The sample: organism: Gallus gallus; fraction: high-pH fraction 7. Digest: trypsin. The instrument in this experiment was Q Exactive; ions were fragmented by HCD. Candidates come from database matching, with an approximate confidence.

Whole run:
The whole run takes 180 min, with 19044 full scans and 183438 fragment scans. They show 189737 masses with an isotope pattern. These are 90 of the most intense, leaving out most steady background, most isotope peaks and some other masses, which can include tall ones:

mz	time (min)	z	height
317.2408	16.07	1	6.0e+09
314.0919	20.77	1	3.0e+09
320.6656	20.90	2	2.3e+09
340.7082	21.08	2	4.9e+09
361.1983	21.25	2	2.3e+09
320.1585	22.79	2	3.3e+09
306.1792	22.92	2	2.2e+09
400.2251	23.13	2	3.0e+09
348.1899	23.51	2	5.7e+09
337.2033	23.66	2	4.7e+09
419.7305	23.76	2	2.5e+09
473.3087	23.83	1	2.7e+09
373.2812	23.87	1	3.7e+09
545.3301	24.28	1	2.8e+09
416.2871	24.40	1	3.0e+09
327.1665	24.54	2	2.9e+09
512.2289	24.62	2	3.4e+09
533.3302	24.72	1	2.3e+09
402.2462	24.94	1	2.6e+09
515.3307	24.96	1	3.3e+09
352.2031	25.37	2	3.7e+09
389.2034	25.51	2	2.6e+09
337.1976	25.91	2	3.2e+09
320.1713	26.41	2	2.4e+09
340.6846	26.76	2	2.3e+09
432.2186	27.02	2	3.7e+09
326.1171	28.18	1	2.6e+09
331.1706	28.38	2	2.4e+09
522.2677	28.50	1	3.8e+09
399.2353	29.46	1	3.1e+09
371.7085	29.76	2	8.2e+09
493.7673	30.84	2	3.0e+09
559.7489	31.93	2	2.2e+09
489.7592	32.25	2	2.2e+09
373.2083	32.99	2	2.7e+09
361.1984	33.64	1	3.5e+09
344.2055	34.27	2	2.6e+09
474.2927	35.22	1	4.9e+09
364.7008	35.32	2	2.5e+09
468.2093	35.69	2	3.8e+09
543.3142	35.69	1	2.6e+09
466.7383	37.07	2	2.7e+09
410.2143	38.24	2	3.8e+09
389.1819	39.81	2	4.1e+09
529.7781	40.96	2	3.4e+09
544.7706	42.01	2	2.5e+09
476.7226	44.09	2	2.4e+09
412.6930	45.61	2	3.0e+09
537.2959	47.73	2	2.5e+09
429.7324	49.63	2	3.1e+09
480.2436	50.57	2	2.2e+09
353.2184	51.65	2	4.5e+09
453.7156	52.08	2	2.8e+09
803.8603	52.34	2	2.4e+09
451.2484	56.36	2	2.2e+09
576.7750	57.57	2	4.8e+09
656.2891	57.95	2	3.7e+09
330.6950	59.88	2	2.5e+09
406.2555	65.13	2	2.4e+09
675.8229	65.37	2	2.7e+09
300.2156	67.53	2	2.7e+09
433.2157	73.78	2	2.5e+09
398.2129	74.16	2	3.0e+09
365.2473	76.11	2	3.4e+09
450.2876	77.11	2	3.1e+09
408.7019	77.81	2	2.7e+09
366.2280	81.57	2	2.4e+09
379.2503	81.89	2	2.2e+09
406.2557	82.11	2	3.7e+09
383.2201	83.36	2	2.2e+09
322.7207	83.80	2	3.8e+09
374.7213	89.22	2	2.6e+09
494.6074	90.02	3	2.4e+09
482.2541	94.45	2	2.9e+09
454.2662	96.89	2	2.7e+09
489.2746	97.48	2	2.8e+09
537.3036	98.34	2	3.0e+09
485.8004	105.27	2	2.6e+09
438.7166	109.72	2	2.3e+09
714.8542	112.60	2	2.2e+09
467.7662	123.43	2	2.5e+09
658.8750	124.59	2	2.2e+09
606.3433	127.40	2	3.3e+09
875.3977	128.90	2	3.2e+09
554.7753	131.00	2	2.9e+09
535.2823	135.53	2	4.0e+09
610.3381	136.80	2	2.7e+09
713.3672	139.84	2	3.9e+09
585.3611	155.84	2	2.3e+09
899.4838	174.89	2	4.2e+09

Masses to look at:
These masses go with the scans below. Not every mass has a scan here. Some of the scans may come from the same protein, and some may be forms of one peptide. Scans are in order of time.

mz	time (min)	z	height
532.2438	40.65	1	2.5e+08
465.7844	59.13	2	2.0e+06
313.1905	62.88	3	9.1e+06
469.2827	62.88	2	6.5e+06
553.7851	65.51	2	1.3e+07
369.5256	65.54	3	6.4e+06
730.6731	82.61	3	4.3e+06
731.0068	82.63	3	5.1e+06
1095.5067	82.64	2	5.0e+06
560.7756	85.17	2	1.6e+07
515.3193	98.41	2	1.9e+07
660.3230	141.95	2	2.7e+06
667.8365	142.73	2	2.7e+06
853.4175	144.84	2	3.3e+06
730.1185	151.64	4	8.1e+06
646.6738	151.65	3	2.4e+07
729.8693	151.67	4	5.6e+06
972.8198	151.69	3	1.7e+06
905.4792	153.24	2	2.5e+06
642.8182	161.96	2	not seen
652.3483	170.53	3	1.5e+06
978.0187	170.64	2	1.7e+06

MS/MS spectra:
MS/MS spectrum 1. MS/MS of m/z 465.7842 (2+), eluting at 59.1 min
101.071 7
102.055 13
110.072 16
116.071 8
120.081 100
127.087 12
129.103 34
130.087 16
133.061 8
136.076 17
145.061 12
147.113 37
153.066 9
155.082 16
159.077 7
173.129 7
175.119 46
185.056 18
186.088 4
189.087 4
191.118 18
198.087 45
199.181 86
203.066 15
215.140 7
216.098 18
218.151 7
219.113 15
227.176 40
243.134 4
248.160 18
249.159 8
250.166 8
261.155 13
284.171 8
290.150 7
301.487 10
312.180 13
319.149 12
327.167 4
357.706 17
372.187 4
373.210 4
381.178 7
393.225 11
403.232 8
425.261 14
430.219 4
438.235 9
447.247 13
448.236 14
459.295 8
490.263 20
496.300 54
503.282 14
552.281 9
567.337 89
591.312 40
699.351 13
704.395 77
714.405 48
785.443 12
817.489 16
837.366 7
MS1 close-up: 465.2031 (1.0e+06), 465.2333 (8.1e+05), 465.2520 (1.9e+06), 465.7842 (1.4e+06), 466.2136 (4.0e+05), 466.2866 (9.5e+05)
Top hit: ILLTSGQAK [near certain]
Annotation:
ion	m/z
a2	199.181
y7	704.395
b2	227.176
y6	591.312
y1	147.113
y1-H2O	129.103
y5	490.263
y1-NH3	130.087
y4	403.232
y2	218.151
imm Q	101.071

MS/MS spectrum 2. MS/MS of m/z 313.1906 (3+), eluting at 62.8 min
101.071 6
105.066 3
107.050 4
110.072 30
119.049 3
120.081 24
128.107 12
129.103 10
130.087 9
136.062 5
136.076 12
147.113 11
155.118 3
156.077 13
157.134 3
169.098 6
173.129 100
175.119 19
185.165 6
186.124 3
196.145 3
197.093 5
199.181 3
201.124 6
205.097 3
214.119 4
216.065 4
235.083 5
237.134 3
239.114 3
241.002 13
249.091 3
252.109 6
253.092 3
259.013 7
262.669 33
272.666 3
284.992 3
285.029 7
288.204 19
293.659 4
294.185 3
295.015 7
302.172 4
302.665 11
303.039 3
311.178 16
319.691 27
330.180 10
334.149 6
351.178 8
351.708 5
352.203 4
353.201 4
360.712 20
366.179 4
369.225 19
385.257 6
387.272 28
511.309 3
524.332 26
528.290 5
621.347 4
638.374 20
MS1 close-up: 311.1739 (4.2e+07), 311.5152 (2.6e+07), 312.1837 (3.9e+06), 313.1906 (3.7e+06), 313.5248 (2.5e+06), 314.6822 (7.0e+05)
Top hit: SIVNHVLR [near certain]
Annotation:
ion	m/z
a2	173.129
y4++	262.669
imm H	110.072
y3	387.272
y5++	319.691
y4	524.332
y5	638.374
y6-NH3++	360.712
y1	175.119
y6++	369.225
y2	288.204
y5-NH3++	311.178
internal VNH	351.178
b2	201.124
internal NH	252.109
y5-NH3	621.347
internal VN	214.119
internal HV	237.134
internal VN-CO	186.124

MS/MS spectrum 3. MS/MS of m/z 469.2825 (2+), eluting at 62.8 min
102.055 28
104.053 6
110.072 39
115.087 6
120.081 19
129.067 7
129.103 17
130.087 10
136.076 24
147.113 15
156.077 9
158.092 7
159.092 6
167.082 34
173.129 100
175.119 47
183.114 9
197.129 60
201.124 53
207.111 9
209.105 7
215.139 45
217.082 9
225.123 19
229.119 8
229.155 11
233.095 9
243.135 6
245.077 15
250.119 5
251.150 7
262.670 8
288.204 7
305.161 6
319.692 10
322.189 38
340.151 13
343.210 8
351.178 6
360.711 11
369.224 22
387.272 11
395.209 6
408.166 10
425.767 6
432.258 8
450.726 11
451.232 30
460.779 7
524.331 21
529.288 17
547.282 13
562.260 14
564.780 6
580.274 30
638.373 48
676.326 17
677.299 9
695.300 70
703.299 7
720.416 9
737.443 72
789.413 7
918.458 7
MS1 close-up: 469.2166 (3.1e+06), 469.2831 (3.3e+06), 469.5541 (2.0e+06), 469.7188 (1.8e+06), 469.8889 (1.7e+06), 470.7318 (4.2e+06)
Same neutral mass as scan 2, in a different charge state and at about the same time. Shared peaks include that scan's y1, y2, y3, y4, y4++, y5, y5++ and y6++.
Top hit: SIVNHVLR [near certain]
Annotation:
ion	m/z
a2	173.129
y6	737.443
b2	201.124
y5	638.373
y1	175.119
imm H	110.072
y6++	369.224
y4	524.331
y6-NH3++	360.711
y3	387.272
y5++	319.692
y6-NH3	720.416
b2-H2O	183.114
y4++	262.670
y1-NH3	158.092
y2	288.204
internal VNH	351.178
y7++	425.767

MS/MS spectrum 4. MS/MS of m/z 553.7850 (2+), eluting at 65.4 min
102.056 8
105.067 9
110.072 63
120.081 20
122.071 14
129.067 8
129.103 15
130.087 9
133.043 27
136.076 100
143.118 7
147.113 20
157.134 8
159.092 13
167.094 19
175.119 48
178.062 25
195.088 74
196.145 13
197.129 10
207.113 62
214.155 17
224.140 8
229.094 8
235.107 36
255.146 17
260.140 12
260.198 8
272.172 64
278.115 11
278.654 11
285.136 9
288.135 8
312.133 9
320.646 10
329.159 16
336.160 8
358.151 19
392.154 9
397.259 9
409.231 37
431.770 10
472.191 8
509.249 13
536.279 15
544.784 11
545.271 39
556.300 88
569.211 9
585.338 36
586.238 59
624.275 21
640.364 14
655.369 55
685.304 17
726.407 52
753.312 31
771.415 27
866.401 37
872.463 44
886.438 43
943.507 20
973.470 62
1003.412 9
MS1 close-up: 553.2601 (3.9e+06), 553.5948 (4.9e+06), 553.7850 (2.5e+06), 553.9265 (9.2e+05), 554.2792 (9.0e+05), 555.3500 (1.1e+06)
Top hit: YATWSTHLK [near certain]
Annotation:
ion	m/z
imm Y	136.076
imm H	110.072
a2	207.113
y7	872.463
precursor-NH3++	545.271
y5	585.338
b2	235.107
y6	771.415
y1	147.113
y8	943.507
y1-H2O	129.103
imm W	159.092
precursor-H2O++	544.784
y1-NH3	130.087
y3	397.259
b3	336.160
y2	260.198

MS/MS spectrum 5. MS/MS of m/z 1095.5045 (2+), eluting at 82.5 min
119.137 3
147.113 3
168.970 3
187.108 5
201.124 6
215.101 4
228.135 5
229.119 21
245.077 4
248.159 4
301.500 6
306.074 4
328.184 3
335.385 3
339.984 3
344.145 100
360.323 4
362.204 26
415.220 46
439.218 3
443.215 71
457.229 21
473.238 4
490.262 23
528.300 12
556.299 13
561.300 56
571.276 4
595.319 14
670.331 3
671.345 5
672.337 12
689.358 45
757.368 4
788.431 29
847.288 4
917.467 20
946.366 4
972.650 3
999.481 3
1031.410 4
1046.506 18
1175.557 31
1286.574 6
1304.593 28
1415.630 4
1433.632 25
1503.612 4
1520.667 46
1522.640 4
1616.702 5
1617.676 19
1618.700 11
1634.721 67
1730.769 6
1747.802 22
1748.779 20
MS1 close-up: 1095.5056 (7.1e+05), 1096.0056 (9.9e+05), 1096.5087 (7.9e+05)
Top hit: VEDVINSEEEEEVQAQNTK [near certain]
Annotation:
ion	m/z
b3	344.145
b4	443.215
y14	1634.721
y5	561.300
y13	1520.667
a4	415.220
y6	689.358
y10	1175.557
y7	788.431
y11	1304.593
y3	362.204
y12	1433.632
y4	490.262
y15	1747.802
internal EDVI	457.229
b2	229.119
y8	917.467
y14-NH3	1617.676
y9	1046.506
b5	556.299
y6-NH3	672.337
a5	528.300
a2	201.124
y11-H2O	1286.574
y15-NH3	1730.769
internal DV-CO	187.108
y14-H2O	1616.702
y6-H2O	671.345
internal IN	228.135
internal ED	245.077
b7	757.368
y4-NH3	473.238
y12-H2O	1415.630
internal DV	215.101
y2	248.159
y1	147.113
b6	670.331
internal DVI	328.184

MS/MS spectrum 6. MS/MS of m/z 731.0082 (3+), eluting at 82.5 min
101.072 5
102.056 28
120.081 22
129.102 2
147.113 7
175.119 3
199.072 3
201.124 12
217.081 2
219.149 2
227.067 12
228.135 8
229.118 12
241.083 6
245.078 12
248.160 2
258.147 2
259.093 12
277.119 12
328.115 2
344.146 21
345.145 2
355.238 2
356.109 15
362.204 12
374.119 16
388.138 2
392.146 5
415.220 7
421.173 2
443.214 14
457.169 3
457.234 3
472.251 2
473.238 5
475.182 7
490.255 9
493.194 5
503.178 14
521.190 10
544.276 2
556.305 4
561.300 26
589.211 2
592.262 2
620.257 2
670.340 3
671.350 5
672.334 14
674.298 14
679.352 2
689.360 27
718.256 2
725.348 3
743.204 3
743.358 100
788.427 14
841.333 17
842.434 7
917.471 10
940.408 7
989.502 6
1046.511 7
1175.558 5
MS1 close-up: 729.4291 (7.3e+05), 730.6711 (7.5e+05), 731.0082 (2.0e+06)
Top hit: VEDVINSEEEEEVQAQNTK selected as M+1 [near certain]
Annotation:
ion	m/z
imm E	102.056
y6	689.360
y5	561.300
b3	344.146
b4	443.214
y7	788.427
y6-NH3	672.334
b2	229.118
a2	201.124
y3	362.204
y8	917.471
a4	415.220
y1	147.113
y9	1046.511
y10	1175.558
y4-NH3	473.238
y6-H2O	671.350
imm Q	101.072
b5	556.305
b6	670.340
y1-H2O	129.102
y5-NH3	544.276
y4-H2O	472.251
internal EEE	388.138
y2	248.160

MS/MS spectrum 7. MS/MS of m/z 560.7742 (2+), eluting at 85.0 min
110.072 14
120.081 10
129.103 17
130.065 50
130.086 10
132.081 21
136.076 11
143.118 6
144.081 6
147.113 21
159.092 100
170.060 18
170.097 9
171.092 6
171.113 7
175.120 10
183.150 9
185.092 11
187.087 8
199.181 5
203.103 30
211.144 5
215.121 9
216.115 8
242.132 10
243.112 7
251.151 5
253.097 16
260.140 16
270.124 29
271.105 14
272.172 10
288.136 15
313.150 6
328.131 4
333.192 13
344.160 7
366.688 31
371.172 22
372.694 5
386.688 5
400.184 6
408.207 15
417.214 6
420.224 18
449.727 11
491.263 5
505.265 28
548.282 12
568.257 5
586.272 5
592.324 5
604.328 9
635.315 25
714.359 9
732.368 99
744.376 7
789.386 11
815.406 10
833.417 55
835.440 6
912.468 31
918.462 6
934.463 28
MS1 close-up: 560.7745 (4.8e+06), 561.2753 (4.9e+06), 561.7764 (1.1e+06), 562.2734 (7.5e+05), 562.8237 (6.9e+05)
Top hit: WTTPSGASWK [near certain]
Annotation:
ion	m/z
imm W	159.092
y7	732.368
y8	833.417
y7++	366.688
internal TT	203.103
b2-H2O	270.124
y9	934.463
y6	635.315
b3-H2O	371.172
y1	147.113
y3	420.224
y1-H2O	129.103
a2	260.140
y8-H2O++	408.207
b2	288.136
y2	333.192
y5	548.282
internal PS	185.092
y1-NH3	130.086
y8-H2O	815.406
y7-H2O	714.359
internal PSGAS	400.184
internal PSGA	313.150
y8++	417.214
y4	491.263

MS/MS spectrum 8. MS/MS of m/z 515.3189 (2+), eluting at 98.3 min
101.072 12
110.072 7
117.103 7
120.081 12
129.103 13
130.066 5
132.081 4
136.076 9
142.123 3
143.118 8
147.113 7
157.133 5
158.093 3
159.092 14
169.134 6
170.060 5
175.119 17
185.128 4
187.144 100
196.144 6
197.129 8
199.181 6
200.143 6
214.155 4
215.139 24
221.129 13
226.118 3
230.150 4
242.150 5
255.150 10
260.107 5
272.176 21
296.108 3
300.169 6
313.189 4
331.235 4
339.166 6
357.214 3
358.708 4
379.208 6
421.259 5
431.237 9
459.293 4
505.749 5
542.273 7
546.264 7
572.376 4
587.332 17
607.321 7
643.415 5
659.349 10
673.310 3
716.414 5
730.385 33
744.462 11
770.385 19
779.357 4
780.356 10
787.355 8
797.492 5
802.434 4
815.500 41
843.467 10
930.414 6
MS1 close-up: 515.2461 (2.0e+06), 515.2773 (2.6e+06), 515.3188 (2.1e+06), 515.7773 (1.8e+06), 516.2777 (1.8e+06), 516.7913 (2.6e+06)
Top hit: TIATAIQLAK [near certain]
Annotation:
ion	m/z
a2	187.144
y8	815.500
b2	215.139
y1-H2O	129.103
imm Q	101.072
y7	744.462
b2-H2O	197.129
y1	147.113
y6	643.415
y8-H2O	797.492
y5	572.376
y4	459.293
y3	331.235
internal AIQ	313.189
internal IATA	357.214

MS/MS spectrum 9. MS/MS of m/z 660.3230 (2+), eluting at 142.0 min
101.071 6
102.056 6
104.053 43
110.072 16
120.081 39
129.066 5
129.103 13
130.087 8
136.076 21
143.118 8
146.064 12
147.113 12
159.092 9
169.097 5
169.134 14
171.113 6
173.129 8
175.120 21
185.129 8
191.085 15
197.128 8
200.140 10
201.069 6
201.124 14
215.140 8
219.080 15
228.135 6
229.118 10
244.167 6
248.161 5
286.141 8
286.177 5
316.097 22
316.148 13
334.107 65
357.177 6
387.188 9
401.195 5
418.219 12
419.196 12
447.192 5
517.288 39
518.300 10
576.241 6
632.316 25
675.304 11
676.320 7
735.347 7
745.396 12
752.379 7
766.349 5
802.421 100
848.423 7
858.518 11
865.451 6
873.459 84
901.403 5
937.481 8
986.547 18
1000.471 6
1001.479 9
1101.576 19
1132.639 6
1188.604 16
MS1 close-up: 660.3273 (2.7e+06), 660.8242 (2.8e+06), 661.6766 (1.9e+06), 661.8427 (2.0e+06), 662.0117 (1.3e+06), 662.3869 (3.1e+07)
Top hit: MSDLAGLDVGWR [near certain]
Annotation:
ion	m/z
y7	802.421
y8	873.459
b3	334.107
imm M	104.053
y4	517.288
y5	632.316
b3-H2O	316.097
y1	175.120
y10	1101.576
y9	986.547
y11	1188.604
b2	219.080
a2	191.085
internal DL-CO	201.124
internal SDL	316.148
y6	745.396
a4	419.196
y3	418.219
internal DL	229.118
internal SDLA	387.188
imm W	159.092
internal LA	185.129
internal GLD	286.141
internal GL-CO	143.118
internal AG-CO	101.071
b2-H2O	201.069
internal DLAG	357.177
internal GL	171.113
y3-NH3	401.195
b4	447.192
internal AG	129.066

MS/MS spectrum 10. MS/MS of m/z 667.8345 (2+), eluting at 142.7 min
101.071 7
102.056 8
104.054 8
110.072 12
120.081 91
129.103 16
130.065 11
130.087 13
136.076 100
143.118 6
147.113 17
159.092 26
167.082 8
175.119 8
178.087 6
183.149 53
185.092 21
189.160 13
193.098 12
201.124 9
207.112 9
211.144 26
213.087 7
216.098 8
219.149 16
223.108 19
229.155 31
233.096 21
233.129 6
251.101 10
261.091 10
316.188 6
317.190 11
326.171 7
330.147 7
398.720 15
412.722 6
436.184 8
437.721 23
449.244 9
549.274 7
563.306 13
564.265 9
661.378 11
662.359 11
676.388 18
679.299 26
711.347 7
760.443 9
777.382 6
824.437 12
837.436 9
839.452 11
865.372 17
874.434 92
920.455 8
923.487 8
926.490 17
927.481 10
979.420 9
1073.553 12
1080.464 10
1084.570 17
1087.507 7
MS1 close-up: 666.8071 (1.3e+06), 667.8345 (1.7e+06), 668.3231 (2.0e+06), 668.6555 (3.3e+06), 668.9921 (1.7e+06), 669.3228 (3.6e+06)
Top hit: YSPLPDLLC(cam)EK [near certain]
Annotation:
ion	m/z
imm Y	136.076
y7	874.434
y7++	437.721
a2	223.108
y1	147.113
y9	1084.570
y1-H2O	129.103
y1-NH3	130.087
y5	662.359
b2	251.101
imm E	102.056
y3	436.184
internal LPD	326.171
b3-H2O	330.147
y4	549.274
y6	777.382

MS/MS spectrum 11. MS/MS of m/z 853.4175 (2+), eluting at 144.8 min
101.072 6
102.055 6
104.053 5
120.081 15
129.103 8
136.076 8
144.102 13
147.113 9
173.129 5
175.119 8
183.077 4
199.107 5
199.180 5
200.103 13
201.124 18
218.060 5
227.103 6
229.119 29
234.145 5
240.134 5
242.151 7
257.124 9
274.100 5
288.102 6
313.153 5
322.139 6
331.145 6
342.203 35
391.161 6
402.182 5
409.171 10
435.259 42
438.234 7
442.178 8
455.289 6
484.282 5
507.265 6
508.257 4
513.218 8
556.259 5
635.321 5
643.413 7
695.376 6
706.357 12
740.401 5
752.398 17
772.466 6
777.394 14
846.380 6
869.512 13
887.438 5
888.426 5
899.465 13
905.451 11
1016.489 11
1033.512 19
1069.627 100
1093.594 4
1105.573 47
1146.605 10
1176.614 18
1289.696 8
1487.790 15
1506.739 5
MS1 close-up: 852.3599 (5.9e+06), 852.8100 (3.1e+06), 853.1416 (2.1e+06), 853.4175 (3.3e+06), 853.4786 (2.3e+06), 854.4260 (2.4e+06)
Top hit: AQGC(cam)LAPELC(cam)FQAIK [very likely]
Annotation:
ion	m/z
y9	1105.573
y10	1176.614
imm F	120.081
b2	200.103
y1	147.113
b3	257.124
b5-NH3	513.218
y1-H2O	129.103
y11	1289.696
imm Q	101.072
imm E	102.055
y13	1506.739
b2-NH3	183.077

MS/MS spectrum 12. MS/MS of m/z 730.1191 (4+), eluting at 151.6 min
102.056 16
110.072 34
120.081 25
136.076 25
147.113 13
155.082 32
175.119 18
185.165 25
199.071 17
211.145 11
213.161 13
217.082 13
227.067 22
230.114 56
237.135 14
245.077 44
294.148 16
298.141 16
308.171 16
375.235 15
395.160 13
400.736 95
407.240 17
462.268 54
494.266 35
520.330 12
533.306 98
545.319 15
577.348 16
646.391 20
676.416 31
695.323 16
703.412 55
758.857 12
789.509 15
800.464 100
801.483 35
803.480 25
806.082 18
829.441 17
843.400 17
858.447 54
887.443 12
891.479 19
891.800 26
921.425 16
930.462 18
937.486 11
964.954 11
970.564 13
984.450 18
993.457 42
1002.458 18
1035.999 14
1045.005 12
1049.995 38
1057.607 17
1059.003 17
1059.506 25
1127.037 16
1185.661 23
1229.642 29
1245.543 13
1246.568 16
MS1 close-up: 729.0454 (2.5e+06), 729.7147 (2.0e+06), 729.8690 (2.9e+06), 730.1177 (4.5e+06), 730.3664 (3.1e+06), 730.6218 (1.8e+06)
Top hit: EDVSATGYREPEFHLQSGLPGIASSIR selected as M+1 [near certain]
Annotation:
ion	m/z
y8	800.464
y5	533.306
y8++	400.736
internal ATG	230.114
y7	703.412
y24+++	858.447
y4	462.268
b2	245.077
b18-H2O++	993.457
b19-H2O++	1049.995
imm H	110.072
internal PG	155.082
b19++ iso1	1059.506
imm F	120.081
imm Y	136.076
y12	1185.661
b2-H2O	227.067
y6	646.391
b18++	1002.458
y1	175.119
y11	1057.607
y23+++	829.441
b19++	1059.003
a1	102.056
b21-H2O++	1127.037
b16-H2O++	921.425
y3	375.235
y10	970.564
a2	217.082
b17-H2O++	964.954
internal LP	211.145

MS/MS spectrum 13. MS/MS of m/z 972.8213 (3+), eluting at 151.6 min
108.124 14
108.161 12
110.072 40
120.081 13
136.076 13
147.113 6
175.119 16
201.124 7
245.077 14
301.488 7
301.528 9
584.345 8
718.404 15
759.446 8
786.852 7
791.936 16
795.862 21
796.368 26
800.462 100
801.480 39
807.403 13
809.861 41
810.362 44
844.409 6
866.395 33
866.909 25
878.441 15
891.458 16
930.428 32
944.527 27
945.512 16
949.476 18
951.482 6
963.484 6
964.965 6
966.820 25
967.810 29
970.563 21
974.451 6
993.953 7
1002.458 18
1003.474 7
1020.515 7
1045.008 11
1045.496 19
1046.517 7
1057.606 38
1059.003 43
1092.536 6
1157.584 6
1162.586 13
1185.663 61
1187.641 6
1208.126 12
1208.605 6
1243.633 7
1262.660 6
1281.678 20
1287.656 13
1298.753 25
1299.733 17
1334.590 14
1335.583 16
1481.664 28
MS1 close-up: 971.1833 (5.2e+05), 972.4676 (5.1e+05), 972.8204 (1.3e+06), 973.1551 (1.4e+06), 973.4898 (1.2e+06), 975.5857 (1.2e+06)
Top hit: EDVSATGYREPEFHLQSGLPGIASSIR [near certain]
Annotation:
ion	m/z
y8	800.462
y12	1185.663
b14++ iso1	810.362
b19++	1059.003
b14++	809.861
imm H	110.072
y11	1057.606
b15++	866.395
b16++	930.428
b13	1481.664
precursor-H2O+++	966.820
y13	1298.753
y10	970.563
b18++	1002.458
y1	175.119
y15++	791.936
b12 iso1	1335.583
y14++	718.404
b12	1334.590
b2	245.077
imm Y	136.076
imm F	120.081
y22++	1208.126
internal SI	201.124
y23++	1243.633
b18-NH3++	993.953
y21++	1157.584

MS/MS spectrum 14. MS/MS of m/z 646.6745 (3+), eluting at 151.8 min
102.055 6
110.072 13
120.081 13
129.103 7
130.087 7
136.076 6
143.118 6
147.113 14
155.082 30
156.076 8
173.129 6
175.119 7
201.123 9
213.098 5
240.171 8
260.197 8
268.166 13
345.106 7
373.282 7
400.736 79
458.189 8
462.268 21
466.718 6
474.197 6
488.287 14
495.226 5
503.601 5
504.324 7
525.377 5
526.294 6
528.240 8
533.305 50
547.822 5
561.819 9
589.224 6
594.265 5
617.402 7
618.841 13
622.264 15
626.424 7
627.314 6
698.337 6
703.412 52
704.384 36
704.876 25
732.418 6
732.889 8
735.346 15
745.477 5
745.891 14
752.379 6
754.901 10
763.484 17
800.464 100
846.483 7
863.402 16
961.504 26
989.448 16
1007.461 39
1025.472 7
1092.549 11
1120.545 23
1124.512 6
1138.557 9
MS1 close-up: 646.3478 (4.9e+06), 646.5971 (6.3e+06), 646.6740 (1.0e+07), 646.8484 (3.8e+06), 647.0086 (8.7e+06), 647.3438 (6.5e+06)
Top hit: EPEFHLQSGLPGIASSIR [very likely]
Annotation:
ion	m/z
y8	800.464
y8++	400.736
y7	703.412
y5	533.305
b9-H2O	1007.461
internal PG	155.082
b10-H2O	1120.545
y4	462.268
b7-H2O	863.402
b5-H2O	622.264
b6-H2O	735.346
internal GLP	268.166
imm H	110.072
imm F	120.081
b10	1138.557
internal SI	201.123
b9	1025.472
y1	175.119
internal PEFHLQ	752.379
internal SI-CO	173.129
a1	102.055

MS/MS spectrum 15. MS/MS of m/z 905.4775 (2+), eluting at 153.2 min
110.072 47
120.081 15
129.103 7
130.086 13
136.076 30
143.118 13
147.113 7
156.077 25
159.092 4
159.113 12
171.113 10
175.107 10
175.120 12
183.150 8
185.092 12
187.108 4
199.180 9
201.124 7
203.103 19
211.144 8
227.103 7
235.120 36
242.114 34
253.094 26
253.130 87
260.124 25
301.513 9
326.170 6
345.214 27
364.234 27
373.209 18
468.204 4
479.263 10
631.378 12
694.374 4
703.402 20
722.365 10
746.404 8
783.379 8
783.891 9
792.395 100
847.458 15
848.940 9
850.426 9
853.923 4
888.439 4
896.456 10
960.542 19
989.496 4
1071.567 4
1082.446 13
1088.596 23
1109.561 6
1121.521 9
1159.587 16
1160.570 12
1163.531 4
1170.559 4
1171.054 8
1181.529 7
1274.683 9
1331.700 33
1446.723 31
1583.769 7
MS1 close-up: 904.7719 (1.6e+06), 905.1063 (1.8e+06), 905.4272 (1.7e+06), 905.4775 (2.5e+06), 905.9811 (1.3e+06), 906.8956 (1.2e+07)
Top hit: LIHDGWQLTDELTLR [near certain]
Annotation:
ion	m/z
y13++	792.395
imm H	110.072
y11	1331.700
y12	1446.723
b3	364.234
internal HD	253.094
y9	1088.596
y8	960.542
y7	847.458
y5	631.378
y1	175.120
b6	722.365
b4	479.263
y13-NH3++	783.891
y14++	848.940
b7	850.426
y10	1274.683
a2	199.180
y6	746.404
y13-H2O++	783.379
y13	1583.769
imm W	159.092
y9-NH3	1071.567
a6	694.374

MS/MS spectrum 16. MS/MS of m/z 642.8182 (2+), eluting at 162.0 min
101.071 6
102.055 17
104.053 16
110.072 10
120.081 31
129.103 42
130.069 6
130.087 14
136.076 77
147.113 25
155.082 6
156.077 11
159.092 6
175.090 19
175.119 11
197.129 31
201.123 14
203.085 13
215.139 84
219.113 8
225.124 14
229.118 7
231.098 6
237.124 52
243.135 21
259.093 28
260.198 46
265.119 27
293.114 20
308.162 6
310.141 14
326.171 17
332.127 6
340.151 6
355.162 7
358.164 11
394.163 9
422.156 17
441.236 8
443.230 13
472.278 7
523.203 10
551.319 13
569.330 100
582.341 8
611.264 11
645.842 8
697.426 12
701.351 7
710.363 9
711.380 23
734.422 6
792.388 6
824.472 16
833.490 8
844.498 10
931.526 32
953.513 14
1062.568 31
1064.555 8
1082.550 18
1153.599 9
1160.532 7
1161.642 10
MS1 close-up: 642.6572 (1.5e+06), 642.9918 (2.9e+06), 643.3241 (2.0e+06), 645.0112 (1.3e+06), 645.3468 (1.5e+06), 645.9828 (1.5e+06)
Top hit: MAEEIEFFIR [near certain]
Annotation:
ion	m/z
imm F	120.081
y5	711.380
a2	175.090
y8	1082.550
imm E	102.055
imm M	104.053
y6	824.472
y7	953.513
b2	203.085
y1	175.119
y9	1153.599
y8-H2O	1064.555
y4	582.341
b3	332.127
Another precursor seems to contribute: ELTYEEVMSFKPPDLK (3+), giving y1 147.113, b2 243.135, y2 260.198, y4 472.278, y5 569.330, y6 697.426, y7 844.498, y8 931.526, y9 1062.568, y10 1161.642

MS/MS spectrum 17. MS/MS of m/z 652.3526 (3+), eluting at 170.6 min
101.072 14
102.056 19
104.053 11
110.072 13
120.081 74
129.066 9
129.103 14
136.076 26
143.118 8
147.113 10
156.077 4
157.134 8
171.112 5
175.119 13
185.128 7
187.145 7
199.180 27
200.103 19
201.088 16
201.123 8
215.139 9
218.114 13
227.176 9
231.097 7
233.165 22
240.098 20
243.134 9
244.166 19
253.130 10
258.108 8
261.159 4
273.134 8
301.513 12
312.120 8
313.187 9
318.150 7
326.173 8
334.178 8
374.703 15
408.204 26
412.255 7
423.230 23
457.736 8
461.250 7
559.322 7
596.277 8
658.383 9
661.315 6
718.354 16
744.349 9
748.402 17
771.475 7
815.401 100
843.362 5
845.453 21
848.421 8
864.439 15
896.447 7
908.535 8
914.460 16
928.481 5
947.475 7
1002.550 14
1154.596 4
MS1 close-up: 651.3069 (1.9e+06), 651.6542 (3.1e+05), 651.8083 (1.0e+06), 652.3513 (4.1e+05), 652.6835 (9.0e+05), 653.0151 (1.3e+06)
Top hit: M(ox)GLPEVTIGLLPGAEGTQR [very likely]
Annotation:
ion	m/z
y8	815.401
y8++	408.204
internal GAE-H2O	240.098
imm E	102.056
y7	718.354
b9	914.460
imm Q	101.072
y1	175.119
imm M	104.053
b7	744.349
internal PEV	326.173
internal GAE	258.108
y4	461.250
b3	318.150
b9-H2O	896.447
y6	661.315
y9	928.481

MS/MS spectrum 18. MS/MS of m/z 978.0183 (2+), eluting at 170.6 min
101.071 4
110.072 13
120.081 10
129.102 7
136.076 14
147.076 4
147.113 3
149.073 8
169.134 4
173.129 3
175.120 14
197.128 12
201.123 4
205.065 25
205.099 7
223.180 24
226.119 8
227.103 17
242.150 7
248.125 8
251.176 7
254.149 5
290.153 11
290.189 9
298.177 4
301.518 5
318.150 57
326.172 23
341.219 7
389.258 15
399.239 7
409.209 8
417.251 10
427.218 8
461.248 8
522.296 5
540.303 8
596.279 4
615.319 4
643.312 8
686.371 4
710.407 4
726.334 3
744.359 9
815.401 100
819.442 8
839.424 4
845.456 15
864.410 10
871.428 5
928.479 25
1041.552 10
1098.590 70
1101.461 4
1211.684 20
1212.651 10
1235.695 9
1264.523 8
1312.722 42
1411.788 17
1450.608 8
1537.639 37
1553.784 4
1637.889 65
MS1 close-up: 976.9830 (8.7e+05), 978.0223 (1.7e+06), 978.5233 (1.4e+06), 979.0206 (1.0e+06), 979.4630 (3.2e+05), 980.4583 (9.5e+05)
Same neutral mass as scan 17, in a different charge state and at about the same time. Recurring here: scan 17's b3, b7, y1, y4, y8 and y9.
Top hit: M(ox)GLPEVTIGLLPGAEGTQR [near certain]
Annotation:
ion	m/z
y8	815.401
y11	1098.590
y16	1637.889
b3	318.150
y13	1312.722
y9	928.479
b2	205.065
internal PEV	326.172
y12	1211.684
y14	1411.788
internal PE	227.103
y1	175.120
a3	290.153
b7	744.359
internal PEVTI	540.303
y16++	819.442
internal PGA	226.119
b6	643.312
internal PEVT	427.218
y4	461.248
b3-CH4SO	254.149
imm Q	101.071
internal VT	201.123
a6	615.319
b8-H2O	839.424
internal VT-CO	173.129

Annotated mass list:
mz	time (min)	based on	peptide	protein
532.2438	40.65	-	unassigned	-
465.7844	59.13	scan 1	ILLTSGQAK	EHHADH
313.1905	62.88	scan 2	SIVNHVLR	CARD8
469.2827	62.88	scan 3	SIVNHVLR	CARD8
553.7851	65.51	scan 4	YATWSTHLK	CARD8
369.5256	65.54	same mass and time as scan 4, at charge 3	YATWSTHLK	CARD8
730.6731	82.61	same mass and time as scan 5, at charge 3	VEDVINSEEEEEVQAQNTK	CARD8
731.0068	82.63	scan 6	VEDVINSEEEEEVQAQNTK selected as M+1	CARD8
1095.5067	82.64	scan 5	VEDVINSEEEEEVQAQNTK	CARD8
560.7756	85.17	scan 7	WTTPSGASWK	EHHADH
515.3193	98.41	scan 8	TIATAIQLAK	EHHADH
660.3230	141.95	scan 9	MSDLAGLDVGWR	EHHADH
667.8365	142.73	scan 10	YSPLPDLLC(cam)EK	EHHADH
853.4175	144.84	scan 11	AQGC(cam)LAPELC(cam)FQAIK	EHHADH
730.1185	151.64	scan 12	EDVSATGYREPEFHLQSGLPGIASSIR selected as M+1	CARD8
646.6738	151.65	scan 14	EPEFHLQSGLPGIASSIR	CARD8
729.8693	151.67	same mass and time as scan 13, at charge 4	EDVSATGYREPEFHLQSGLPGIASSIR	CARD8
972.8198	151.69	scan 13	EDVSATGYREPEFHLQSGLPGIASSIR	CARD8
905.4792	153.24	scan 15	LIHDGWQLTDELTLR	CARD8
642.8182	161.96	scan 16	MAEEIEFFIR	CARD8
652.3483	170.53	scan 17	M(ox)GLPEVTIGLLPGAEGTQR	EHHADH
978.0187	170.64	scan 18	M(ox)GLPEVTIGLLPGAEGTQR	EHHADH

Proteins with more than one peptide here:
- Scans 1, 7, 8, 9, 10, 11, 17 and 18: 7 peptides of Peroxisomal bifunctional enzyme (EHHADH, A0A8V1A248). These scans cover residues 118-136, 222-236, 256-264, 279-288, 456-465, 522-533 and 559-569 of its 724 residues.
- Scans 2, 3, 4, 5, 6, 12, 13, 14, 15 and 16: 7 peptides of Caspase recruitment domain-containing protein 8 (CARD8, A0A8V0X031). These scans cover residues 61-75, 83-90, 103-129, 229-237, 423-432 and 489-507 of its 547 residues.